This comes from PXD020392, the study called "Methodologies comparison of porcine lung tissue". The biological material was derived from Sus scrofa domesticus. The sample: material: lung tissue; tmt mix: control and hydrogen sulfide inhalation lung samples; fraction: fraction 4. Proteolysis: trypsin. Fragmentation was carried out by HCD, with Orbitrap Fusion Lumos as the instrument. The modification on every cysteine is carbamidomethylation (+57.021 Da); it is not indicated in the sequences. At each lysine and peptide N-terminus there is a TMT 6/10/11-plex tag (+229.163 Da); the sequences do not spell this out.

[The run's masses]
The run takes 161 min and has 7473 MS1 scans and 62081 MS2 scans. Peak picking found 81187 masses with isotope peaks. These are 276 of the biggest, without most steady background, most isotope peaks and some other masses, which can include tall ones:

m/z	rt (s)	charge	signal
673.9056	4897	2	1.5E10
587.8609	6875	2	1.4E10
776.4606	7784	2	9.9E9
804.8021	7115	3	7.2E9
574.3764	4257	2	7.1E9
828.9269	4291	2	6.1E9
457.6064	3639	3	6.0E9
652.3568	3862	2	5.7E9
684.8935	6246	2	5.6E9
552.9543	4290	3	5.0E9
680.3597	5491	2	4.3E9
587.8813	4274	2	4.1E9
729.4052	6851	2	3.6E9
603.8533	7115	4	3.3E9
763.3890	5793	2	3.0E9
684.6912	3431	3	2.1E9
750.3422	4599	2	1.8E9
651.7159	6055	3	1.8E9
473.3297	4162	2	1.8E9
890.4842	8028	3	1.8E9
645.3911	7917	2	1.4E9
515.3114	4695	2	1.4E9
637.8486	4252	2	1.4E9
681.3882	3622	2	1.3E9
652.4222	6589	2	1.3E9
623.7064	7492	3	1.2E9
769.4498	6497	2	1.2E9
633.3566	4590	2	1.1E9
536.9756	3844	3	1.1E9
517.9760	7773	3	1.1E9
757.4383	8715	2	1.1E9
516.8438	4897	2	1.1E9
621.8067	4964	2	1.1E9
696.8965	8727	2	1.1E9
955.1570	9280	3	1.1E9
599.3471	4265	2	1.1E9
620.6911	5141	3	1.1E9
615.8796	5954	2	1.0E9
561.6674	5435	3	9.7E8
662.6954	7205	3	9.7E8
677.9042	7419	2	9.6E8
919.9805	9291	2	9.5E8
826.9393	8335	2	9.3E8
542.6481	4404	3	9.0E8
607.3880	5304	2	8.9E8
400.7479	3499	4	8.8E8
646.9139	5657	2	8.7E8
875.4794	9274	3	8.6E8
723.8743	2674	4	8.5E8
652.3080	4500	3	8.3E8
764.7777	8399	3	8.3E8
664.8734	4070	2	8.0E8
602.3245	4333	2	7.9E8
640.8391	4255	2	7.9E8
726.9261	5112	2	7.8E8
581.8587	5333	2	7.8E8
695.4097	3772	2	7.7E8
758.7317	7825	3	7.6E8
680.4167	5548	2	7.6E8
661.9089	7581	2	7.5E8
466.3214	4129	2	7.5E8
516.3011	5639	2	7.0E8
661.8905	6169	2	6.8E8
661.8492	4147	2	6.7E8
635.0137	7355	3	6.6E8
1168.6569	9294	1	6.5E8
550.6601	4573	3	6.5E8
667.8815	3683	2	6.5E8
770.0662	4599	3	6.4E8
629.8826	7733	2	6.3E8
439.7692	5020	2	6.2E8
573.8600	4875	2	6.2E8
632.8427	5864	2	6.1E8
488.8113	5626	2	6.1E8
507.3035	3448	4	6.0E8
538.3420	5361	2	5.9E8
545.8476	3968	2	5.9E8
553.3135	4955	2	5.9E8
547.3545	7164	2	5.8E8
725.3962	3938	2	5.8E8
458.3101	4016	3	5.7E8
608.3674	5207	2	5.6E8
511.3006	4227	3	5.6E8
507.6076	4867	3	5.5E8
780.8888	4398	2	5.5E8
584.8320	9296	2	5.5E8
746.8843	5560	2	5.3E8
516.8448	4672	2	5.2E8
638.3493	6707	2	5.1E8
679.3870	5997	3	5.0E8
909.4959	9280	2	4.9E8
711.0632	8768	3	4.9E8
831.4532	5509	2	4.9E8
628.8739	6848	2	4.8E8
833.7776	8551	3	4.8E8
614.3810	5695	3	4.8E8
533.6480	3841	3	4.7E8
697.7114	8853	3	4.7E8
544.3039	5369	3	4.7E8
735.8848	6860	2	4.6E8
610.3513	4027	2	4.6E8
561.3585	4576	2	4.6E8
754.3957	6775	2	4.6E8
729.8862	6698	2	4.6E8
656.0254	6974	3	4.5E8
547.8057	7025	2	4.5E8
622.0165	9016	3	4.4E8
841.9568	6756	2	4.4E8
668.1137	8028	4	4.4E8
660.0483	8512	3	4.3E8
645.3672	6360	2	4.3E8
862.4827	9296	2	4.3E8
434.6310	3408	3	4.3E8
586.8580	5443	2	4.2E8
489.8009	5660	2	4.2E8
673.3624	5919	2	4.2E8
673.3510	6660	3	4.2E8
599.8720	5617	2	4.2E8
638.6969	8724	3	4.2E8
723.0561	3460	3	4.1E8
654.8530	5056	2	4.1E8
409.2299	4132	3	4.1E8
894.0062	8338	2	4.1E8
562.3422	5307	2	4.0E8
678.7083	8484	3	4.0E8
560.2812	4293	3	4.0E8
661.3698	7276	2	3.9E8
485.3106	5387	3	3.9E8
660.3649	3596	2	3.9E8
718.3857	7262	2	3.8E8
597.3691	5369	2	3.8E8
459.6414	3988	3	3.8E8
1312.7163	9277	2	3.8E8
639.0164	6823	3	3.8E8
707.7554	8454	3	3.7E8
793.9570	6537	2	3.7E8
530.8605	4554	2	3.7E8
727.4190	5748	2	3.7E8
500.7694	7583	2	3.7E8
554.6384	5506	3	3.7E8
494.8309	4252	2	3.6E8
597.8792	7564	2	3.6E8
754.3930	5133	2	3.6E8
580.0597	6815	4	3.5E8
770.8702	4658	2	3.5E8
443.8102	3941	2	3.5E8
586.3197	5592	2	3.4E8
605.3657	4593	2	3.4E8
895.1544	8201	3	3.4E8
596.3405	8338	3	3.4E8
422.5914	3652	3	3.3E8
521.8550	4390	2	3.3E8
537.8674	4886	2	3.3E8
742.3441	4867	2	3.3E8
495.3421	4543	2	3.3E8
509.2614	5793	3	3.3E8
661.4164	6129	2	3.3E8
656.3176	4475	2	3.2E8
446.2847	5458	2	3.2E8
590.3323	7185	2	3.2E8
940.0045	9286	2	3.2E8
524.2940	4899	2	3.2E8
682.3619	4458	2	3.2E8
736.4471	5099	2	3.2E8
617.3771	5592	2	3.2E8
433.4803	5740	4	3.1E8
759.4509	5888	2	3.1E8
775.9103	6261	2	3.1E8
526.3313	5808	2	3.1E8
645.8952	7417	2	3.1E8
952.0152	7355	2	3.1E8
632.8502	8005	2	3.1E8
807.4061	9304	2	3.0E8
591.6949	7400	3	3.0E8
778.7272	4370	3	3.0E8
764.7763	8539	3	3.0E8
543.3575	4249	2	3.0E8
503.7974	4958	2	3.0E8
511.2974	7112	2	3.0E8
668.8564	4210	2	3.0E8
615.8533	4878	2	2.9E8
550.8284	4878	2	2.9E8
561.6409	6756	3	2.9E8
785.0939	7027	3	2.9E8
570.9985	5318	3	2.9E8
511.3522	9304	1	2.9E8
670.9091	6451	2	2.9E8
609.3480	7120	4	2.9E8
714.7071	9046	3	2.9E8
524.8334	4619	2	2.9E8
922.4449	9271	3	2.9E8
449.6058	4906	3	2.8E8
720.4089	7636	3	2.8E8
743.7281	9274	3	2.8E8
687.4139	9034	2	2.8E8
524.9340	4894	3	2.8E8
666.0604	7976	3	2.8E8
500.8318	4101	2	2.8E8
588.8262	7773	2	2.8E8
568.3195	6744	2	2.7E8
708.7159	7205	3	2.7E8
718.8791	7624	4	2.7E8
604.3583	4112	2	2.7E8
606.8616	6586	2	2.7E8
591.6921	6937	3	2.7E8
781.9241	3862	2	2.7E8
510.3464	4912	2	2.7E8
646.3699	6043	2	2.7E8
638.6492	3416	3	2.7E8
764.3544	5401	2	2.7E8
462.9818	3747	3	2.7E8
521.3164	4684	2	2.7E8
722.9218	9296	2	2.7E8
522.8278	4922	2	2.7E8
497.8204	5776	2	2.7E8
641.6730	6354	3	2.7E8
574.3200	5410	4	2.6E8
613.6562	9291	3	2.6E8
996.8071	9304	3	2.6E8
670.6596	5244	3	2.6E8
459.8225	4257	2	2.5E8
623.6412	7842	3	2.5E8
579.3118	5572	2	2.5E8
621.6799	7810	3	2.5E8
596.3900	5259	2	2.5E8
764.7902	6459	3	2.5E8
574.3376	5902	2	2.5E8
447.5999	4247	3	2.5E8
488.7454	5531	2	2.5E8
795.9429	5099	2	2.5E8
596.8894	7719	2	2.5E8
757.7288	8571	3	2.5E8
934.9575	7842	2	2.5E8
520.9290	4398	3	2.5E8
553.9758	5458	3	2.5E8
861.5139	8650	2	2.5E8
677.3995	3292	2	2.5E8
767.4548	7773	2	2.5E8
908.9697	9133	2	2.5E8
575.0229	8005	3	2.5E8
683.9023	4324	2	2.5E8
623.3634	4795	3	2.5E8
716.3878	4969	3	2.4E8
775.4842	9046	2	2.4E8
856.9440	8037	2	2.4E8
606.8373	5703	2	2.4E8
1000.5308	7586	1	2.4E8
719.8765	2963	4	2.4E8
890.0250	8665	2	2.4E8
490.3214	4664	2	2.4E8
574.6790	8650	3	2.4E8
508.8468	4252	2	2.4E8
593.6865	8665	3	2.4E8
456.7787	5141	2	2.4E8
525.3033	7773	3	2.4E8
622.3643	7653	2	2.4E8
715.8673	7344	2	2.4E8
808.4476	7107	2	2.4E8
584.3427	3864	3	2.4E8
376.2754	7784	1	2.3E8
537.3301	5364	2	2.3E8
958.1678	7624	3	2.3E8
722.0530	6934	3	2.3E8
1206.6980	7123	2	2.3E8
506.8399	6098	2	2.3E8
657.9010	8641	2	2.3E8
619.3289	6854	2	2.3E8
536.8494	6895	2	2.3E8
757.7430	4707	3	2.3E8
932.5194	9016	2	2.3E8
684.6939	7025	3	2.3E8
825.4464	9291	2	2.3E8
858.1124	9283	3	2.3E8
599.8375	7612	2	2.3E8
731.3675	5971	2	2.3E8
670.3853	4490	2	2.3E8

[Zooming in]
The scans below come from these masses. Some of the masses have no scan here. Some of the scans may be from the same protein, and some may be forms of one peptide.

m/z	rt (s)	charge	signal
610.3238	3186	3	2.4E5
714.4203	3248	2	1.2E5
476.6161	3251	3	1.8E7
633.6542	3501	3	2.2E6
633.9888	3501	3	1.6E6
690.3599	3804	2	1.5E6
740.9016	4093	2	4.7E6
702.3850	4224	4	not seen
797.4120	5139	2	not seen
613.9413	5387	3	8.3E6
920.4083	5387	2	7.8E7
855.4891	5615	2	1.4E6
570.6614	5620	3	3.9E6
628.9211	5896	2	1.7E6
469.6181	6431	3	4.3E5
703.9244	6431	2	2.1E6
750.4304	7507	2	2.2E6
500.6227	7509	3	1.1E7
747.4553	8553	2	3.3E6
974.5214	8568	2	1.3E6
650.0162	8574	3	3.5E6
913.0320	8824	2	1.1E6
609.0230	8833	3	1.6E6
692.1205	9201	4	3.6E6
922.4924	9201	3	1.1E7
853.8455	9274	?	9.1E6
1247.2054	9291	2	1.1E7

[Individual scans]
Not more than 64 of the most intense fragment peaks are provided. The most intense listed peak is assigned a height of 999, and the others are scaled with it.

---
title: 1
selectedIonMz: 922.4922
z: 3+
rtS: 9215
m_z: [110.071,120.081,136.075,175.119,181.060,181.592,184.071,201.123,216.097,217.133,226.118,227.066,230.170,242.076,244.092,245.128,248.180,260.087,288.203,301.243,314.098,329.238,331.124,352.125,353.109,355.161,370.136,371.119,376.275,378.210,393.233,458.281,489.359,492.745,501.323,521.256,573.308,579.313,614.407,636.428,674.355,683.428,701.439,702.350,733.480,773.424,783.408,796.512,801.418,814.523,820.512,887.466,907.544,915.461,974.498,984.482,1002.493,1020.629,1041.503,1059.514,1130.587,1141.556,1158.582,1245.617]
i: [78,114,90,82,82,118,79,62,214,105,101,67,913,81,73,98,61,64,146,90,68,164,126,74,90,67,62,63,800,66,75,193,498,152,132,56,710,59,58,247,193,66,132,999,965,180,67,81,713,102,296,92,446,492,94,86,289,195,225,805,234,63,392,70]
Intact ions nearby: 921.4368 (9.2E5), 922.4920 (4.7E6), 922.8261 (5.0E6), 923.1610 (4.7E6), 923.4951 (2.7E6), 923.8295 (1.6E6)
What it could be:
- VEDEVNSGVSQDGSLLSSPFLK - 0.99
Protein: Uncharacterized protein (A0A5G2R965)
Assigned peaks:
F immonium	120.081
internal SL	201.123
internal SQ	216.097
internal PF-CO	217.133
intact tag	230.170
internal DGS-H2O	242.076
internal QD	244.092
internal PF	245.128
internal DGS	260.087
a1	301.243
b1	329.238
internal SQD	331.124
y1	376.275
b2	458.281
y2	489.359
b3	573.308
y3	636.428
a4	674.355
b4	702.350
y4	733.480
a5	773.424
b5-H2O	783.408
b5	801.418
y5	820.512
a6	887.466
y6	907.544
b6	915.461
a7	974.498
b7-H2O	984.482
b7	1002.493
y7	1020.629
b8-H2O	1041.503
b8	1059.514
a9	1130.587
b9-NH3	1141.556
b9	1158.582
b10	1245.617

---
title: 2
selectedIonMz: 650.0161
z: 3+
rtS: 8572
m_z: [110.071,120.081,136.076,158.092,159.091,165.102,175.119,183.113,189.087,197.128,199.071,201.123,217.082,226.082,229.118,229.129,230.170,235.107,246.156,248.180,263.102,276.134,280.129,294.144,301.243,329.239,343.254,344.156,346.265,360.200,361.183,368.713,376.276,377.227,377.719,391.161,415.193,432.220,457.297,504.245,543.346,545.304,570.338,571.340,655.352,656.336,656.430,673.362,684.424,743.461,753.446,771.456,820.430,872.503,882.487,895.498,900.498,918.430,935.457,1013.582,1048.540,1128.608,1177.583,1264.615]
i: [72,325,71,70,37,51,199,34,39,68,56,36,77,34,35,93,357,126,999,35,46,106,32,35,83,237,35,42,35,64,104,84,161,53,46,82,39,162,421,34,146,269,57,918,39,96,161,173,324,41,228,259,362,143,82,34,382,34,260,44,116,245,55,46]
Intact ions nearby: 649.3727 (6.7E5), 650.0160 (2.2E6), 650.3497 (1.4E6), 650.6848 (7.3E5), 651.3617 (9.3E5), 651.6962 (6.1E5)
What it could be:
- VQNLSELDFQLADAR - 0.99
Protein: Trafficking protein particle complex subunit 10 (TRAPPC10, A0A8D1JD61)
Assigned peaks:
F immonium	120.081
y1-NH3	158.092
y1	175.119
internal LS-H2O	183.113
internal SE-CO	189.087
internal SE-H2O	199.071
internal LS	201.123
internal SE	217.082
internal LD	229.118
y2-NH3	229.129
intact tag	230.170
internal DF-CO	235.107
y2	246.156
internal DF	263.102
internal FQ	276.134
a1	301.243
b1	329.239
y3-NH3	344.156
y3	361.183
internal DFQ	391.161
y4-NH3	415.193
y4	432.220
b2	457.297
internal LDFQ	504.245
a3	543.346
y5	545.304
b3	571.340
y6-H2O	655.352
y6-NH3	656.336
a4	656.430
y6	673.362
b4	684.424
a5	743.461
b5-H2O	753.446
b5	771.456
y7	820.430
a6	872.503
b6-H2O	882.487
b6	900.498
y8-NH3	918.430
y8	935.457
b7	1013.582
y9	1048.540
b8	1128.608
y10	1177.583
y11	1264.615

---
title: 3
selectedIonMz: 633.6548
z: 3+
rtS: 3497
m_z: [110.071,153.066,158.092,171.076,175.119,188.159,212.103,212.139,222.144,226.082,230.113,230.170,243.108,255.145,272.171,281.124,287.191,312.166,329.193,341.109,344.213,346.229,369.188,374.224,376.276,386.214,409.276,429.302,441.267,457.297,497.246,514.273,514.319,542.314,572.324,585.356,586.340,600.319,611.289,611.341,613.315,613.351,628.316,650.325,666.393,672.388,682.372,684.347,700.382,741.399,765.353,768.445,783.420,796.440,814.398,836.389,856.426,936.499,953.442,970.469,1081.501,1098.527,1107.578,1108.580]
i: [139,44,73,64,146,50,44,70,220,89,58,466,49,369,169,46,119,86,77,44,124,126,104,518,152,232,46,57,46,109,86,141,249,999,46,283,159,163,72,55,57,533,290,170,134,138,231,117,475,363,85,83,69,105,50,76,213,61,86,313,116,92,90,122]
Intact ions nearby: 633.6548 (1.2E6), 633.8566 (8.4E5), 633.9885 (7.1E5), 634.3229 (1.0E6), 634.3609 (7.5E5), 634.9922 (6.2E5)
What it could be:
- GSPAASTQNDLNQGGPR - 0.99
Protein: Zinc finger FYVE-type containing 19 (A0A8D1ELB0)
Assigned peaks:
y1-NH3	158.092
y1	175.119
internal GGP	212.103
internal TQ	230.113
intact tag	230.170
internal QN	243.108
y2-NH3	255.145
y2	272.171
b1	287.191
y3-NH3	312.166
y3	329.193
a2	346.229
y4-NH3	369.188
b2	374.224
y4	386.214
y5-NH3	497.246
y5	514.273
a4	514.319
b4	542.314
a5	585.356
y6-NH3	611.289
b5	613.351
y6	628.316
a6	672.388
b6-H2O	682.372
b6	700.382
y7	741.399
b7-H2O	783.420
y8	856.426
y9-NH3	953.442
y9	970.469
y10-NH3	1081.501
y10	1098.527

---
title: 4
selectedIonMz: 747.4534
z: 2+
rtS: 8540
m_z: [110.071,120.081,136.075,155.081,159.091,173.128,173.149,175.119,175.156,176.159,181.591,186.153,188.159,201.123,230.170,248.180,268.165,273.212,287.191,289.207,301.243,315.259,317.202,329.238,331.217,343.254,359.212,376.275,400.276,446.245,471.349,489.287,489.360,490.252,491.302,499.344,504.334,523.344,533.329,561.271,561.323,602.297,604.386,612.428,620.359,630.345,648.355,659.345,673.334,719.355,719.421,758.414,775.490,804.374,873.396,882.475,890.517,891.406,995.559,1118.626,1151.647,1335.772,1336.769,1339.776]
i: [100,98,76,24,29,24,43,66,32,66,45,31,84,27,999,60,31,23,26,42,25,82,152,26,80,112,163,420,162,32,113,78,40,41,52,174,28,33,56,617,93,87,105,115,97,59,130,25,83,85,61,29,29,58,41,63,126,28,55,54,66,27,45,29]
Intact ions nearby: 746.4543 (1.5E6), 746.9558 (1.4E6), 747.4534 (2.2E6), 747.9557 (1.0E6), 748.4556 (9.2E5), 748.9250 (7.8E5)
What it could be:
- LGVLYDLDK - 0.99
Protein: Rho family-interacting cell polarization regulator 2 (RIPOR2, A0A4X1VMC9)
Assigned peaks:
Y immonium	136.075
intact tag	230.170
a1	315.259
b1	343.254
y1	376.275
b2	400.276
a3	471.349
y2	491.302
b3	499.344
y3	604.386
b4	612.428
b5	775.490
y5	882.475
b6	890.517
y6	995.559
b8	1118.626
y8	1151.647

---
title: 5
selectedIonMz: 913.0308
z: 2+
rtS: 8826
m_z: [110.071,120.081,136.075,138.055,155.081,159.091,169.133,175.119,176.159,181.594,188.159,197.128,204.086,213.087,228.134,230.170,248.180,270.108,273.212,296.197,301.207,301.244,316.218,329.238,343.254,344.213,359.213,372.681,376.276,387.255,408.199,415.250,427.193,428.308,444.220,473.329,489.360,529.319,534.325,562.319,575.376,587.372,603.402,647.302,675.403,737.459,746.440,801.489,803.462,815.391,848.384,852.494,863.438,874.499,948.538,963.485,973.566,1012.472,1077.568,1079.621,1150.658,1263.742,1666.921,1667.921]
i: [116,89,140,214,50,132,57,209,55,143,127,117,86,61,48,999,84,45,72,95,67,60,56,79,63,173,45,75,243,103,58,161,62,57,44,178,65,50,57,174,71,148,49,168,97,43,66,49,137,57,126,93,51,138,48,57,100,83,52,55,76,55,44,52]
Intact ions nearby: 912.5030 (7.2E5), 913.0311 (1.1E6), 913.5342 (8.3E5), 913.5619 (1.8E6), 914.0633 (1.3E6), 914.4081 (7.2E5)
What it could be:
- NAFLAGAVPVVLGPDR - 0.99
Protein: Fucosyltransferase (A0A8D1P3X9)
Assigned peaks:
F immonium	120.081
y1	175.119
internal GAV	228.134
intact tag	230.170
internal GPD	270.108
internal VPV	296.197
a1	316.218
b1	344.213
a2	387.255
b2	415.250
y4-NH3	427.193
y4	444.220
a3	534.325
b3	562.319
b4	675.403
b5	746.440
b6	803.462
y8	852.494
b7	874.499
b8	973.566
y11	1079.621
y12	1150.658
y13	1263.742

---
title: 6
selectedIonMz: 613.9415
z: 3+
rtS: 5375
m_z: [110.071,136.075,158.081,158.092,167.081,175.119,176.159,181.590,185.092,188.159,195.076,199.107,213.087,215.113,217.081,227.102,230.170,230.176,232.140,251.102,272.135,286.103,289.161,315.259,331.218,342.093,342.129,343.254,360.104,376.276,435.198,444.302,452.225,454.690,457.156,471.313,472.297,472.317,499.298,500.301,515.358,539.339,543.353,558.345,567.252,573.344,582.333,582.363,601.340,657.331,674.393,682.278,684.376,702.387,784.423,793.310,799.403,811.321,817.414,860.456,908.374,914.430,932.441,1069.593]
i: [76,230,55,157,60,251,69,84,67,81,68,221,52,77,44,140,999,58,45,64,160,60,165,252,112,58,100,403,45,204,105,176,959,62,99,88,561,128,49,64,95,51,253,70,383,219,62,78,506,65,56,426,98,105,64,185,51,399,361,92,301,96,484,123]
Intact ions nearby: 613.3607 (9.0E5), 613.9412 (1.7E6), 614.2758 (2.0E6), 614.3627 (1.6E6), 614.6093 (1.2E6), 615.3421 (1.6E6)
What it could be:
- LEETDDPEDDYGGR - 0.99
Protein: Calpain-1 catalytic subunit (CAPN1, P35750)
Assigned peaks:
Y immonium	136.075
y1-NH3	158.092
y1	175.119
internal DP-CO	185.092
internal PE-CO	199.107
internal DP	213.087
y2-NH3	215.113
internal TD	217.081
internal PE	227.102
intact tag	230.170
y2	232.140
y3-NH3	272.135
y3	289.161
a1	315.259
internal EDD-H2O	342.093
internal DPE	342.129
b1	343.254
internal EDD	360.104
y4-NH3	435.198
a2	444.302
y4	452.225
y8²⁺	454.690
internal DDPE	457.156
b2	472.297
y5	567.252
a3	573.344
b3	601.340
a4	674.393
y6	682.278
b4-H2O	684.376
b4	702.387
y7-H2O	793.310
b5-H2O	799.403
y7	811.321
b5	817.414
y8	908.374
b6-H2O	914.430
b6	932.441

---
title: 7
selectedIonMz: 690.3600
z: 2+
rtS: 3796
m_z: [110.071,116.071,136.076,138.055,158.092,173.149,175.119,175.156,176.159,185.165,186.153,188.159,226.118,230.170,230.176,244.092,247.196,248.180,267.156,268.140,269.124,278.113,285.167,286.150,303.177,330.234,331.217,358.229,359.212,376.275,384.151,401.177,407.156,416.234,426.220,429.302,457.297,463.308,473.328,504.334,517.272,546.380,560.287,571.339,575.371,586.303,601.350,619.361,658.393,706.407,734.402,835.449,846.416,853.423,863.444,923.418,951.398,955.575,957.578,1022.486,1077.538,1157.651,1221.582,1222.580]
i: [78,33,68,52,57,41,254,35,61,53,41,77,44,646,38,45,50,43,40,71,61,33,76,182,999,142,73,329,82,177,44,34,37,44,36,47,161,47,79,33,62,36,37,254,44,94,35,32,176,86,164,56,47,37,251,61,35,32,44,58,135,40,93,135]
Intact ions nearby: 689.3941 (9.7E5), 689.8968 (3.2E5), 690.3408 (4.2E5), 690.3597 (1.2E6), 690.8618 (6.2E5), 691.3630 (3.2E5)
What it could be:
- QVNYEVDQR - 0.99
Protein: Acetyl-CoA carboxylase 1 (ACACA, A0A0B8RW56)
Assigned peaks:
Y immonium	136.076
y1-NH3	158.092
y1	175.119
intact tag	230.170
internal DQ	244.092
internal NY	278.113
y2-H2O	285.167
y2-NH3	286.150
y2	303.177
a1	330.234
b1	358.229
y3-NH3	401.177
internal NYE	407.156
a2	429.302
b2	457.297
y4	517.272
b3	571.339
a4	706.407
b4	734.402
a5	835.449
b5-NH3	846.416
b5	863.444
y7	923.418
y8	1022.486
b7	1077.538

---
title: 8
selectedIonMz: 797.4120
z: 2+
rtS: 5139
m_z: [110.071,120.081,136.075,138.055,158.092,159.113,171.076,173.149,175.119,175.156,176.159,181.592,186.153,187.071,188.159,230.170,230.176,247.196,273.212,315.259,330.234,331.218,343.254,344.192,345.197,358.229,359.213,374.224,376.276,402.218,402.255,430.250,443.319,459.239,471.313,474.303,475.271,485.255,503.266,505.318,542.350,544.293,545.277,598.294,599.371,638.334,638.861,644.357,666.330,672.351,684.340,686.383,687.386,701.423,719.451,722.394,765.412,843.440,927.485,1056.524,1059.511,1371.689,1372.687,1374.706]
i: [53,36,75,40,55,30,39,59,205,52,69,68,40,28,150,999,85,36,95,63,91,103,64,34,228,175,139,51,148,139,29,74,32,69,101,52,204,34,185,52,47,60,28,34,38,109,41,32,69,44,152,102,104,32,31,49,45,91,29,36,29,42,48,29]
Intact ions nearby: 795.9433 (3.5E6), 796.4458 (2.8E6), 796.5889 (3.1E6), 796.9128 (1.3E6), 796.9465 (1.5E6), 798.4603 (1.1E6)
What it could be:
- QLAGEDM[Oxidation]EISVR isolated at M+1 - 0.99
Protein: Calpain-1 catalytic subunit (CAPN1, P35750)
Assigned peaks:
y1-NH3	158.092
y1	175.119
intact tag	230.170
a1	330.234
y3-NH3	344.192
b1	358.229
a2	443.319
b2	471.313
y4	474.303
b3	542.350
b4	599.371
y6-CH4SO	686.383
y6-CH4SO iso1	687.386
b6	843.440

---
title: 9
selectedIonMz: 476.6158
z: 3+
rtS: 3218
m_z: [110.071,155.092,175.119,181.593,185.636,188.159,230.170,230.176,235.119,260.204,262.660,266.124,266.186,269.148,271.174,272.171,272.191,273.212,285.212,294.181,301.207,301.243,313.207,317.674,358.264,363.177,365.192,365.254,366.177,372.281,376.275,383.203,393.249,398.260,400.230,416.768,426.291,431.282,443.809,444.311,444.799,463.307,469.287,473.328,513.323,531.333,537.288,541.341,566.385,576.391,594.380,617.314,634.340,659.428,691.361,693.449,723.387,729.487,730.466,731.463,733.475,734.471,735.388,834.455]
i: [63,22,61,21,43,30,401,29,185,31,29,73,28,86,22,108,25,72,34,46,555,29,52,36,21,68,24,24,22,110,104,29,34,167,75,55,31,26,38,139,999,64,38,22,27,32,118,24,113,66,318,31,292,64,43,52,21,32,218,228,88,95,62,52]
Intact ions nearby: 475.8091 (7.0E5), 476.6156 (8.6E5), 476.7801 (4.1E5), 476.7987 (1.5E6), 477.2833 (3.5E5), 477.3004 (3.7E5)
What it could be:
- APPVVTPHQPR - 0.99
Protein: Lipase maturation factor (LMF2, A0A8D0P5L5)
Assigned peaks:
H immonium	110.071
y1	175.119
intact tag	230.170
y4²⁺	269.148
y2	272.171
a1	273.212
internal PPV	294.181
b1	301.207
y5²⁺	317.674
internal PHQ	363.177
y3-NH3	383.203
internal PPVV	393.249
b2	398.260
y3	400.230
y4	537.288
a4	566.385
b4	594.380
y5-NH3	617.314
y5	634.340
b5	693.449
y6	735.388
y7	834.455

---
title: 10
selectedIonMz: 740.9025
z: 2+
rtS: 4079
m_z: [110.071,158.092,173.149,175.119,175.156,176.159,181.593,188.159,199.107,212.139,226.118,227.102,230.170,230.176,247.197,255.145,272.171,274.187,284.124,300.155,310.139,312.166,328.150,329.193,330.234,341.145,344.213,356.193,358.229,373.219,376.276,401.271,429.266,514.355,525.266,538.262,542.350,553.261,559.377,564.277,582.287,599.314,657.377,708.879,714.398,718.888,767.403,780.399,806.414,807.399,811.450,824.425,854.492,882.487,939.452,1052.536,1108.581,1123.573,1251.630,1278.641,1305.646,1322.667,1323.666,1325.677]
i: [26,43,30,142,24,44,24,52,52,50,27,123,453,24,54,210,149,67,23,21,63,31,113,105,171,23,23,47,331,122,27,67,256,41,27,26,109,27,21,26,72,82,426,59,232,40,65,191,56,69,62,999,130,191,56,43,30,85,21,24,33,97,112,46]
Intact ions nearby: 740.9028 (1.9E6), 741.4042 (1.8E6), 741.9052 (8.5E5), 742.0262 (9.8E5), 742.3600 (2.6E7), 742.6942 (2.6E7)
What it could be:
- QALDGPAPETPR - 0.99
Protein: Mitochondrial potassium channel ATP-binding subunit (A0A480L8I7)
Assigned peaks:
y1-NH3	158.092
y1	175.119
internal TP	199.107
internal GPA	226.118
internal PE	227.102
intact tag	230.170
y2-NH3	255.145
y2	272.171
internal ALD	300.155
internal PET-H2O	310.139
internal PET	328.150
a1	330.234
internal DGPA	341.145
y3-NH3	356.193
b1	358.229
y3	373.219
a2	401.271
b2	429.266
a3	514.355
b3	542.350
y5-NH3	582.287
y5	599.314
b4	657.377
b5	714.398
y7	767.403
y8-H2O	806.414
y8-NH3	807.399
b6	811.450
y8	824.425
a7	854.492
b7	882.487
y9	939.452
y10	1052.536
b9	1108.581
y11	1123.573

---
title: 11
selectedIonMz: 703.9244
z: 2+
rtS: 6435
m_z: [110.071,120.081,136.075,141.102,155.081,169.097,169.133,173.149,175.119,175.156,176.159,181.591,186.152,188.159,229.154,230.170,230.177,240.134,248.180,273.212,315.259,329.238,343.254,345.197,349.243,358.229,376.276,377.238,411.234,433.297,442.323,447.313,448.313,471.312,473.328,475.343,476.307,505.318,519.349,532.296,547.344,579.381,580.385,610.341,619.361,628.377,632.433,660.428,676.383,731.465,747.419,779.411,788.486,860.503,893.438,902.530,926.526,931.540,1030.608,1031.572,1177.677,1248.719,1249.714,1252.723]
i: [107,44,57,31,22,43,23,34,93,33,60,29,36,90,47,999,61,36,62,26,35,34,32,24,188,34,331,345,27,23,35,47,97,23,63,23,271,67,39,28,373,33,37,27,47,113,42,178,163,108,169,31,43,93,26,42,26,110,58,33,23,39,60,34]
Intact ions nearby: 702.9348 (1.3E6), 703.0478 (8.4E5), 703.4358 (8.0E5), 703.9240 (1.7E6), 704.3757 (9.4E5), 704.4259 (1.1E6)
What it could be:
- FVALAGNEK - 0.99
Protein: DNA fragmentation factor subunit alpha (DFFA, F1RHS7)
Assigned peaks:
F immonium	120.081
intact tag	230.170
a1	349.243
y1	376.276
b1	377.238
a2	448.313
b2	476.307
y2	505.318
a3	519.349
b3	547.344
y3	619.361
a4	632.433
b4	660.428
y4	676.383
b5	731.465
y5	747.419
b6	788.486
y6	860.503
b7	902.530
y7	931.540
y8	1030.608
b8	1031.572

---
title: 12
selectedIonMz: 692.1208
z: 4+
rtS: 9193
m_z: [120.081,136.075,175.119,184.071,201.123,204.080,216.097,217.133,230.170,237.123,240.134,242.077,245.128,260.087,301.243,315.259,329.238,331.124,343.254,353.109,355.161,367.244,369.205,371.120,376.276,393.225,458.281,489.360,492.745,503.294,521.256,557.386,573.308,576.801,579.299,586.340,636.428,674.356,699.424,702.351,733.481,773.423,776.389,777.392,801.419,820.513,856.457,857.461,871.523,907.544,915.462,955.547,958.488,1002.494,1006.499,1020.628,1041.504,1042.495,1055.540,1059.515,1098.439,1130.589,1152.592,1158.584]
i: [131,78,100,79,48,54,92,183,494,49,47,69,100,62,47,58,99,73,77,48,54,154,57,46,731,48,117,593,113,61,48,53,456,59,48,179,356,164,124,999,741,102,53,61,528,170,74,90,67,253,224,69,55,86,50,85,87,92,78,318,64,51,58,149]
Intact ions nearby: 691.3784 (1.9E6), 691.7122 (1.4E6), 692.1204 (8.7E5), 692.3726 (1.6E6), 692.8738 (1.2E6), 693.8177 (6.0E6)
The same neutral mass as scan 1, in a different charge state and at about the same time. The peaks in common include scan 1's b9, y1, y2, y3, y4, y5, y6 and y7.
What it could be:
- VEDEVNSGVSQDGSLLSSPFLK - 0.99
Protein: Uncharacterized protein (A0A5G2R965)
Assigned peaks:
F immonium	120.081
internal SL	201.123
internal SQ	216.097
internal PF-CO	217.133
intact tag	230.170
internal DGS-H2O	242.077
internal PF	245.128
internal DGS	260.087
a1	301.243
b1	329.238
internal SQD	331.124
y4²⁺	367.244
y1	376.276
b2	458.281
y2	489.360
b3	573.308
y3	636.428
a4	674.356
b4	702.351
y4	733.481
a5	773.423
b5	801.419
y5	820.513
y6	907.544
b6	915.462
b7	1002.494
y7	1020.628
b8-H2O	1041.504
b8-NH3	1042.495
b8	1059.515
a9	1130.589
b9	1158.584

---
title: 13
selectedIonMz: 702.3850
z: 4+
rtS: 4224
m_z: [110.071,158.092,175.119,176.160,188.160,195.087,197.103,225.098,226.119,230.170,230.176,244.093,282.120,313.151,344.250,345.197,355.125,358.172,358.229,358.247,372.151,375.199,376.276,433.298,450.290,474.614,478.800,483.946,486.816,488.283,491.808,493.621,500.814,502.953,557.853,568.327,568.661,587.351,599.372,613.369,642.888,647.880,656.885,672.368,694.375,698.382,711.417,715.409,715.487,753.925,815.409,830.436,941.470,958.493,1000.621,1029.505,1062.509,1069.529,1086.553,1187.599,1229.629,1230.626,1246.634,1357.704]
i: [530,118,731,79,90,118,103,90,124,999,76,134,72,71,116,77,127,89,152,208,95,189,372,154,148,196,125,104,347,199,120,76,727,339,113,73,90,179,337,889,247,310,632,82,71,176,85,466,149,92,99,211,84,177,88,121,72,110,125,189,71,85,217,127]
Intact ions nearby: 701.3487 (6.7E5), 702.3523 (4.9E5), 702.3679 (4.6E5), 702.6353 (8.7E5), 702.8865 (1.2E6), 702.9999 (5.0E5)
What it could be:
- QKPSTPQSHGLTQQDQVIAER - 0.99
Protein: Zinc finger FYVE-type containing 19 (A0A8D1ELB0)
Assigned peaks:
H immonium	110.071
y1-NH3	158.092
y1	175.119
internal HG	195.087
internal SH-CO	197.103
internal SH	225.098
internal PQ	226.119
intact tag	230.170
internal QD	244.093
internal SHG	282.120
internal PQS	313.151
y3-NH3	358.172
b1	358.229
b2²⁺	358.247
internal QQD	372.151
y3	375.199
b4²⁺	450.290
b9³⁺	483.946
y4	488.283
b5-H2O²⁺	491.808
b5²⁺	500.814
b10³⁺	502.953
y5	587.351
b7²⁺	613.369
b8-H2O²⁺	647.880
b8²⁺	656.885
y6-NH3	698.382
y6	715.409
b2	715.487
b10²⁺	753.925
y7	830.436
y8-NH3	941.470
y8	958.493
b5	1000.621
y9-NH3	1069.529
y9	1086.553
y10	1187.599
y12	1357.704

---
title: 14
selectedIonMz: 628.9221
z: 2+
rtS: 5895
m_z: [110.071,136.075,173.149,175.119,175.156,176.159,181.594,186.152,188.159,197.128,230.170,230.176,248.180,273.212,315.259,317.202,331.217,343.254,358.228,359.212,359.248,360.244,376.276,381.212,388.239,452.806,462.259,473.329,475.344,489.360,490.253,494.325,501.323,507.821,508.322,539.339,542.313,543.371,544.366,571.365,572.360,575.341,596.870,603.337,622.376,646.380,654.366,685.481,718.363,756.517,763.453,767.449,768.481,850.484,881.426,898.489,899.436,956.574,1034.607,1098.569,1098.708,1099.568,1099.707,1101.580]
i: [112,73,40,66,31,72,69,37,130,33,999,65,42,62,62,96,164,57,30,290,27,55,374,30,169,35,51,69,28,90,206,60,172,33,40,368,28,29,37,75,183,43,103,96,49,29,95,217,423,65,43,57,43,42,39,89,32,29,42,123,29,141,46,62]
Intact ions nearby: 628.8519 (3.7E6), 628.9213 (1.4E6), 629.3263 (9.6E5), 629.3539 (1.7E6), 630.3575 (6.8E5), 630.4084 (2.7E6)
What it could be:
- SALAPVIK - 0.99
Protein: Intraflagellar transport protein 81 homolog (IFT81, A0A4X1U144)
Assigned peaks:
intact tag	230.170
b1	317.202
y1-NH3	359.248
a2	360.244
y1	376.276
b2	388.239
a3	473.329
y2	489.360
b3	501.323
a4	544.366
b4	572.360
y4	685.481
y5	756.517
b6	768.481

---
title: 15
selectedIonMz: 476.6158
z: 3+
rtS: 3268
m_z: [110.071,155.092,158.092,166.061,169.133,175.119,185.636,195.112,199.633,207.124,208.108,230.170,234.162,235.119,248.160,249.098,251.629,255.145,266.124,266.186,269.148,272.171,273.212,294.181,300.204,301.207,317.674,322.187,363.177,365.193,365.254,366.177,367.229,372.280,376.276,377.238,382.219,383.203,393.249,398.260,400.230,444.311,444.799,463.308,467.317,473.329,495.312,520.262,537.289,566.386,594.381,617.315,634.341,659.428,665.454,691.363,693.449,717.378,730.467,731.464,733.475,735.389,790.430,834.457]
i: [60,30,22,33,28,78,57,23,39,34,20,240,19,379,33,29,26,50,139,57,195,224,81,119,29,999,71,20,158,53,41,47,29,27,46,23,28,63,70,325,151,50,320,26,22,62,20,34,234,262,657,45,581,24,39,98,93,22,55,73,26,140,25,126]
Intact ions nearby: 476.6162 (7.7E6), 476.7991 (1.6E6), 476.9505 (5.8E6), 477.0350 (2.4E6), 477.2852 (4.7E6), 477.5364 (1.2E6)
The same precursor as scan 9. Recurring here: scan 9's y2, y3, y4, y4²⁺, y5, y5²⁺, y6 and y7.
What it could be:
- APPVVTPHQPR - 0.99
Protein: Lipase maturation factor (LMF2, A0A8D0P5L5)
Assigned peaks:
H immonium	110.071
y1-NH3	158.092
y1	175.119
internal PP	195.112
internal PH-CO	207.124
intact tag	230.170
internal PH	235.119
y2-NH3	255.145
internal HQ	266.124
y4²⁺	269.148
y2	272.171
a1	273.212
internal PPV	294.181
b1	301.207
y5²⁺	317.674
internal PHQ	363.177
y3-H2O	382.219
y3-NH3	383.203
internal PPVV	393.249
b2	398.260
y3	400.230
a3	467.317
b3	495.312
y4-NH3	520.262
y4	537.289
a4	566.386
b4	594.381
y5-NH3	617.315
y5	634.341
a5	665.454
b5	693.449
y6-H2O	717.378
y6	735.389
y7	834.457

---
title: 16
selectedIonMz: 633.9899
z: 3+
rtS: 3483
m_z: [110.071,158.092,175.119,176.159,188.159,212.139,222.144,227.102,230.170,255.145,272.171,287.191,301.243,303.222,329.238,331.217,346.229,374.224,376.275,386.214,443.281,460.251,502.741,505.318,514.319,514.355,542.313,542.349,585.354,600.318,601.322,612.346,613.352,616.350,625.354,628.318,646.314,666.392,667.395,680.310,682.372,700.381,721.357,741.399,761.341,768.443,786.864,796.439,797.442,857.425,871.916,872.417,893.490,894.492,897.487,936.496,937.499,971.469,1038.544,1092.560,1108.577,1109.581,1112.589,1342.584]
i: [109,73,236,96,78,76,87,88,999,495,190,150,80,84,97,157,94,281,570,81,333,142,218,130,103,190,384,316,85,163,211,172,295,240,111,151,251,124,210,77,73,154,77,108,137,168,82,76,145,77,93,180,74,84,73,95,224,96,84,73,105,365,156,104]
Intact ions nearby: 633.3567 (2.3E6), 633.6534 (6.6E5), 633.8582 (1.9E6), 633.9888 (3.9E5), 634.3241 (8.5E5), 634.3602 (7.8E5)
What it could be:
- GSPAASTQNDLNQGGPR isolated at M+1 - 0.99
Protein: Zinc finger FYVE-type containing 19 (A0A8D1ELB0)
Assigned peaks:
y1-NH3	158.092
y1	175.119
intact tag	230.170
y2-NH3	255.145
y2	272.171
b1	287.191
a2	346.229
b2	374.224
y4	386.214
a3	443.281
a4	514.319
b4	542.313
a5	585.354
b5	613.352
y6	628.318
b6-H2O	682.372
b6	700.381
y7	741.399

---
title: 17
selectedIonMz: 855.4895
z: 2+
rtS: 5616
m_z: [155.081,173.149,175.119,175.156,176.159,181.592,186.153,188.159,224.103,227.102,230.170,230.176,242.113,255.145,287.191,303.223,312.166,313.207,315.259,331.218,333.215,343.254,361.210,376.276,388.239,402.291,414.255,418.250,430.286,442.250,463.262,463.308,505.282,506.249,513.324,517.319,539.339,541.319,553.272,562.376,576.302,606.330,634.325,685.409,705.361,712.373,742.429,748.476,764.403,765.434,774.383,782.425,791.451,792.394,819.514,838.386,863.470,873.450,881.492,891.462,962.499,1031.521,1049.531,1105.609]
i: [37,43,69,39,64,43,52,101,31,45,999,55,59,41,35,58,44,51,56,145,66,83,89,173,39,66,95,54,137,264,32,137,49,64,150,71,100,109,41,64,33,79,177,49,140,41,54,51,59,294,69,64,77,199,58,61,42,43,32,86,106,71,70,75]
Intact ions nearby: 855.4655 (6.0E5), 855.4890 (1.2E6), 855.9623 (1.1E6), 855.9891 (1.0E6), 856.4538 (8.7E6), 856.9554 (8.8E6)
What it could be:
- TSSEASVASVVSK - 0.99
Protein: CDKN2A interacting protein (CDKN2AIP, A0A4X1VWF8)
Assigned peaks:
intact tag	230.170
a1	303.223
b1	331.218
y1	376.276
b2	418.250
y2	463.308
b3	505.282
y3	562.376
a4	606.330
b4	634.325
b5	705.361
y5	748.476
a6	764.403
b6-H2O	774.383
b6	792.394
y6	819.514
a7	863.470
b7-H2O	873.450
b7	891.462
b8	962.499
b9-H2O	1031.521
b9	1049.531

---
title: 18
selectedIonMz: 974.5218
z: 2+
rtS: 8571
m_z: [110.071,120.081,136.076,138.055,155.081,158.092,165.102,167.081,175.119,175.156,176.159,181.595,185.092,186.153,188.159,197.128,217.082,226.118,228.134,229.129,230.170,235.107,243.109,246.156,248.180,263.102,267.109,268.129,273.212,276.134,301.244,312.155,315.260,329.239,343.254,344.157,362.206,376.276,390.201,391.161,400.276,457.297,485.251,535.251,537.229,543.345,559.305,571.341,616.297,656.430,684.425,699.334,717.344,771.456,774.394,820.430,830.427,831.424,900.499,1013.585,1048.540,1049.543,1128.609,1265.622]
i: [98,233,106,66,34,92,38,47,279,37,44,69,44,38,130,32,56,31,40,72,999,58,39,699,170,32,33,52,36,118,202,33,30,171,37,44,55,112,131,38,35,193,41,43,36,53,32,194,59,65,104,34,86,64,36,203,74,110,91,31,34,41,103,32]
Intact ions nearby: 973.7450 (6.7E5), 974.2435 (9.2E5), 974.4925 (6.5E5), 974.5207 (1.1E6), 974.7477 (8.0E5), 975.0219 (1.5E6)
Same neutral mass as scan 2, at another charge and at about the same time. The peaks in common include that scan's b5, b6, b7, b8, y1, y2, y7 and y9.
What it could be:
- VQNLSELDFQLADAR - 0.99
Protein: Trafficking protein particle complex subunit 10 (TRAPPC10, A0A8D1JD61)
Assigned peaks:
F immonium	120.081
y1-NH3	158.092
y1	175.119
internal SE	217.082
internal NL	228.134
y2-NH3	229.129
intact tag	230.170
internal DF-CO	235.107
internal QN	243.109
y2	246.156
internal DF	263.102
internal FQ	276.134
a1	301.244
b1	329.239
y3-NH3	344.157
internal DFQ	391.161
b2	457.297
a3	543.345
b3	571.341
a4	656.430
b4	684.425
b5	771.456
y7	820.430
b6	900.499
b7	1013.585
y9	1048.540
y9 iso1	1049.543
b8	1128.609

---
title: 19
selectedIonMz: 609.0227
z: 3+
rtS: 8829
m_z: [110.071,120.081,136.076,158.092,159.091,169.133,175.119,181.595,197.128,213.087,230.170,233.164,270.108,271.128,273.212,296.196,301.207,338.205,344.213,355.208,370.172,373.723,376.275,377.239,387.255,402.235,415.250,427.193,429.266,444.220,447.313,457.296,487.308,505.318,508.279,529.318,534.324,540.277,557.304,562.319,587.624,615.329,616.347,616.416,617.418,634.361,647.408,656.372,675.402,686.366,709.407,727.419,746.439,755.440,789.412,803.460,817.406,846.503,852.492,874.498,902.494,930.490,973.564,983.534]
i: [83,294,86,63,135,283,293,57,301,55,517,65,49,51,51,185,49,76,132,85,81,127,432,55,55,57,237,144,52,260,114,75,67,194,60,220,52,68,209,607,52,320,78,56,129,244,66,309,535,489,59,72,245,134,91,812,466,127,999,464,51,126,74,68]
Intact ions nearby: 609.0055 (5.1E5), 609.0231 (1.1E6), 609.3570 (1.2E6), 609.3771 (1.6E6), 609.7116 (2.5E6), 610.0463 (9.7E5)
Same neutral mass as scan 5, at another charge and at about the same time. Recurring here: that scan's b4, b5, b6, b7, b8, y1, y4 and y8.
What it could be:
- NAFLAGAVPVVLGPDR - 0.99
Protein: Fucosyltransferase (A0A8D1P3X9)
Assigned peaks:
F immonium	120.081
y1-NH3	158.092
internal VP-CO	169.133
y1	175.119
internal VP	197.128
internal PD	213.087
intact tag	230.170
internal GPD	270.108
internal VPV	296.196
b1	344.213
y3-NH3	370.172
a2	387.255
b2	415.250
y4-NH3	427.193
y4	444.220
a3	534.324
y5-NH3	540.277
y5	557.304
b3	562.319
a4	647.408
y6	656.372
b4	675.402
b5	746.439
y7	755.440
b6	803.460
a7	846.503
y8	852.492
b7	874.498
b8	973.564
Probably co-isolated: ALDPTAGQLLGLAK (3+, m/z 609.38): y1 376.275, y2 447.313, b3 529.318, y4 617.418, b5 727.419, b8 983.534

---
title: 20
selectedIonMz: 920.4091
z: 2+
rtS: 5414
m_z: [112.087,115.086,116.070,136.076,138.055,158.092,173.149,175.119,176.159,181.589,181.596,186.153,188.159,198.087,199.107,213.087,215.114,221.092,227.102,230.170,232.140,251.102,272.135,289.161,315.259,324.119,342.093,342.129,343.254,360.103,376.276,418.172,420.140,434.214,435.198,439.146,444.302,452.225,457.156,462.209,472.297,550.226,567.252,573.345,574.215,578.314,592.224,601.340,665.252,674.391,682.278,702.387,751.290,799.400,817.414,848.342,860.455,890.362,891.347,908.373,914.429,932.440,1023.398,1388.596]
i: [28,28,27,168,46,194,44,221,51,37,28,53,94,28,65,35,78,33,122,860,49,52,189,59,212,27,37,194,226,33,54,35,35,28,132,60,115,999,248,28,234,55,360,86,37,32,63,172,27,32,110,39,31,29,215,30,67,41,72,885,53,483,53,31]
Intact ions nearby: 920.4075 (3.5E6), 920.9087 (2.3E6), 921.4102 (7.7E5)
Same neutral mass as scan 6, in a different charge state. Recurring here: scan 6's b6, y1, y2, y3, y4, y5, y6 and y8.
What it could be:
- LEETDDPEDDYGGR - 0.99
Protein: Calpain-1 catalytic subunit (CAPN1, P35750)
Assigned peaks:
R-NH3 immonium	112.087
Y immonium	136.076
y1-NH3	158.092
y1	175.119
internal PE-CO	199.107
internal DP	213.087
y2-NH3	215.114
internal YG	221.092
internal PE	227.102
intact tag	230.170
y2	232.140
y3-NH3	272.135
y3	289.161
a1	315.259
internal DPE-H2O	324.119
internal EDD-H2O	342.093
internal DPE	342.129
b1	343.254
internal EDD	360.103
y4-H2O	434.214
y4-NH3	435.198
a2	444.302
y4	452.225
internal DDPE	457.156
b2	472.297
y5-NH3	550.226
y5	567.252
a3	573.345
b3	601.340
y6-NH3	665.252
a4	674.391
y6	682.278
b4	702.387
b5-H2O	799.400
b5	817.414
y8-H2O	890.362
y8-NH3	891.347
y8	908.373
b6-H2O	914.429
b6	932.440
y9	1023.398
b10	1388.596

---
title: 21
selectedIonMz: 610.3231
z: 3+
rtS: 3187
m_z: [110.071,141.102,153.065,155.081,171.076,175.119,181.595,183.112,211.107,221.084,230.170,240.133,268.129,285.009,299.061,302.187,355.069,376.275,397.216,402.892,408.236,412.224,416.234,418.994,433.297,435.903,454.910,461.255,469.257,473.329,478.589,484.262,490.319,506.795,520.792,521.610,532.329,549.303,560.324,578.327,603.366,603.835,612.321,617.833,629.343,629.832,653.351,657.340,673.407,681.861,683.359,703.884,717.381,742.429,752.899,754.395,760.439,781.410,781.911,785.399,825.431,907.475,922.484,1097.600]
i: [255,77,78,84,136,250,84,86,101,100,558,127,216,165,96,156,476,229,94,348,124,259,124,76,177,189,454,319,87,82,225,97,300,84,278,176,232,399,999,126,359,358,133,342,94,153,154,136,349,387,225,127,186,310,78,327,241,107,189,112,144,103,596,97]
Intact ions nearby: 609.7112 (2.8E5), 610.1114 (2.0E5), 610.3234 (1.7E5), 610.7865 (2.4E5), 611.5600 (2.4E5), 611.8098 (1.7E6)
What it could be:
- SSGVISM[Oxidation]PAAAQATHR - 0.99
Protein: Trafficking protein particle complex subunit 10 (TRAPPC10, A0A8D1JD61)
Assigned peaks:
H immonium	110.071
y1	175.119
intact tag	230.170
internal PAA	240.133
b3	461.255
y4	484.262
a4	532.329
b4	560.324
y5	612.321
b5	673.407
y6	683.359
b6-H2O	742.429
y7	754.395
b6	760.439
y8	825.431
b7	907.475
y9	922.484

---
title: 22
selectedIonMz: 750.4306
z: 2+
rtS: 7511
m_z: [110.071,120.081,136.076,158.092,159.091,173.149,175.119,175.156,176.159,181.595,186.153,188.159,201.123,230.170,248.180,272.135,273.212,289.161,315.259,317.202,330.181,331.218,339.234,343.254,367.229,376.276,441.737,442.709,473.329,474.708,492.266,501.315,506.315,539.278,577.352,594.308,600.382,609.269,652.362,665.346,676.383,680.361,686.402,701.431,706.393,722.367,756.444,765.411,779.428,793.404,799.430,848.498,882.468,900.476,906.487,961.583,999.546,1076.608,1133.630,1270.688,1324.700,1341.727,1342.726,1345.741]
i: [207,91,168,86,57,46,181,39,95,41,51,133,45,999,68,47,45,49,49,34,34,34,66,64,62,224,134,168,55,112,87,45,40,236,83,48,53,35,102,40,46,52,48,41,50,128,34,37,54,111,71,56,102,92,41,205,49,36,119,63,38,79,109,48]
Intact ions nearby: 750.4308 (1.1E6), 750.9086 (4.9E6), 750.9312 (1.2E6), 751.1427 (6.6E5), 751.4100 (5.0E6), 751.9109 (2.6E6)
What it could be:
- HGDIFTVLVGGR - 0.99
Protein: Prostacyclin synthase (A0A4X1UHI7)
Assigned peaks:
H immonium	110.071
F immonium	120.081
y1-NH3	158.092
y1	175.119
intact tag	230.170
y3-NH3	272.135
y3	289.161
a1	339.234
b1	367.229
b6-H2O²⁺	441.737
y5	501.315
b3	539.278
y6	600.382
b4	652.362
y7	701.431
b5	799.430
y8	848.498
b6-H2O	882.468
b6	900.476
y9	961.583
b7	999.546
y10	1076.608
y11	1133.630

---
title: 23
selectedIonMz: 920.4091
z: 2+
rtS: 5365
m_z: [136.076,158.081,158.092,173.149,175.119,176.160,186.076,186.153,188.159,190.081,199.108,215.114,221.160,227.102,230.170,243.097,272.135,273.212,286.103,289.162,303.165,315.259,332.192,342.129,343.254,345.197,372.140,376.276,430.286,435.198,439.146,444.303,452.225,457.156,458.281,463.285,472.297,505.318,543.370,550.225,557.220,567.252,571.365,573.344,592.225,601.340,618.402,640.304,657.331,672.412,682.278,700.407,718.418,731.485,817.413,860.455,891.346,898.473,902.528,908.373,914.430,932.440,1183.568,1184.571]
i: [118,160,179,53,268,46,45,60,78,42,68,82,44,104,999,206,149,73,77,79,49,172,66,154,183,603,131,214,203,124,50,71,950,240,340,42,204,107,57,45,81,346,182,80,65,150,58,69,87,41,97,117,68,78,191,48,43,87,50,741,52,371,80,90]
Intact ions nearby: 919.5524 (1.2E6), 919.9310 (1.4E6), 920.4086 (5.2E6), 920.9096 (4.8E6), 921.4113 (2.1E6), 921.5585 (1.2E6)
Same precursor as scan 20. The peaks in common include scan 20's b5, b6, y1, y3, y4, y5, y6 and y8.
What it could be:
- LEETDDPEDDYGGR - 0.99
Protein: Calpain-1 catalytic subunit (CAPN1, P35750)
Assigned peaks:
Y immonium	136.076
y1-NH3	158.092
y1	175.119
internal PE-CO	199.108
y2-NH3	215.114
internal PE	227.102
intact tag	230.170
y3-NH3	272.135
y3	289.162
a1	315.259
internal DPE	342.129
b1	343.254
y4-NH3	435.198
a2	444.303
y4	452.225
internal DDPE	457.156
b2	472.297
y5-NH3	550.225
y5	567.252
a3	573.344
b3	601.340
y6	682.278
b5	817.413
y8-NH3	891.346
y8	908.373
b6-H2O	914.430
b6	932.440

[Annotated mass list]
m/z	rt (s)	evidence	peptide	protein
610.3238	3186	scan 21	SSGVISM[Oxidation]PAAAQATHR	TRAPPC10
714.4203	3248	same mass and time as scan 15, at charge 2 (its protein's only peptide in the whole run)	APPVVTPHQPR	LMF2 (rests on one peptide)
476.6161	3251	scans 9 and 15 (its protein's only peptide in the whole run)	APPVVTPHQPR	LMF2 (rests on one peptide)
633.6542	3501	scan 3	GSPAASTQNDLNQGGPR	Zinc finger FYVE-type containing 19 (A0A8D1ELB0)
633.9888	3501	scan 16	GSPAASTQNDLNQGGPR isolated at M+1	Zinc finger FYVE-type containing 19 (A0A8D1ELB0)
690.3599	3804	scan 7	QVNYEVDQR	ACACA
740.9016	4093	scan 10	QALDGPAPETPR	Mitochondrial potassium channel ATP-binding subunit (A0A480L8I7)
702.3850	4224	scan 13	QKPSTPQSHGLTQQDQVIAER	Zinc finger FYVE-type containing 19 (A0A8D1ELB0)
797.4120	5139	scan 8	QLAGEDM[Oxidation]EISVR isolated at M+1	CAPN1
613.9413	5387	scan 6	LEETDDPEDDYGGR	CAPN1
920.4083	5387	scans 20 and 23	LEETDDPEDDYGGR	CAPN1
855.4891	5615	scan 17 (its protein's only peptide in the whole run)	TSSEASVASVVSK	CDKN2AIP (rests on one peptide)
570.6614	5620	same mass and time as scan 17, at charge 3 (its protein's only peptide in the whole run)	TSSEASVASVVSK	CDKN2AIP (rests on one peptide)
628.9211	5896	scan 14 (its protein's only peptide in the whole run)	SALAPVIK	IFT81 (rests on one peptide)
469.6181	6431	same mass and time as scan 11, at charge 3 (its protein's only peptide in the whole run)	FVALAGNEK	DFFA (rests on one peptide)
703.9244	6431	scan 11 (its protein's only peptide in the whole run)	FVALAGNEK	DFFA (rests on one peptide)
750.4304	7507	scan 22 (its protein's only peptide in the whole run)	HGDIFTVLVGGR	Prostacyclin synthase (A0A4X1UHI7) (rests on one peptide)
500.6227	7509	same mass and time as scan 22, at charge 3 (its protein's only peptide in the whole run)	HGDIFTVLVGGR	Prostacyclin synthase (A0A4X1UHI7) (rests on one peptide)
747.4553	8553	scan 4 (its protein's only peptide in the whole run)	LGVLYDLDK	RIPOR2 (rests on one peptide)
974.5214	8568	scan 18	VQNLSELDFQLADAR	TRAPPC10
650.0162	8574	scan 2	VQNLSELDFQLADAR	TRAPPC10
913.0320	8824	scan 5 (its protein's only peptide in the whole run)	NAFLAGAVPVVLGPDR	Fucosyltransferase (A0A8D1P3X9) (rests on one peptide)
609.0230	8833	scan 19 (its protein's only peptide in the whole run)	NAFLAGAVPVVLGPDR	Fucosyltransferase (A0A8D1P3X9) (rests on one peptide)
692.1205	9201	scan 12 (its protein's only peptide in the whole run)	VEDEVNSGVSQDGSLLSSPFLK	Uncharacterized protein (A0A5G2R965) (rests on one peptide)
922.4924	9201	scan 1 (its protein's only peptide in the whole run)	VEDEVNSGVSQDGSLLSSPFLK	Uncharacterized protein (A0A5G2R965) (rests on one peptide)
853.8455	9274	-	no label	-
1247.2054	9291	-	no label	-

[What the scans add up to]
- Scans 2, 18 and 21: 2 peptides of Trafficking protein particle complex subunit 10 (TRAPPC10, A0A8D1JD61). These scans cover residues 964-978 and 1129-1144 of its 1259 residues.
- Scans 3, 13 and 16: 2 peptides of Zinc finger FYVE-type containing 19 (A0A8D1ELB0). These scans cover residues 148-168 and 261-277 of its 461 residues.
- Scans 6, 8, 20 and 23: 2 peptides of Calpain-1 catalytic subunit (CAPN1, P35750). These scans cover residues 401-414 and 553-564 of its 714 residues.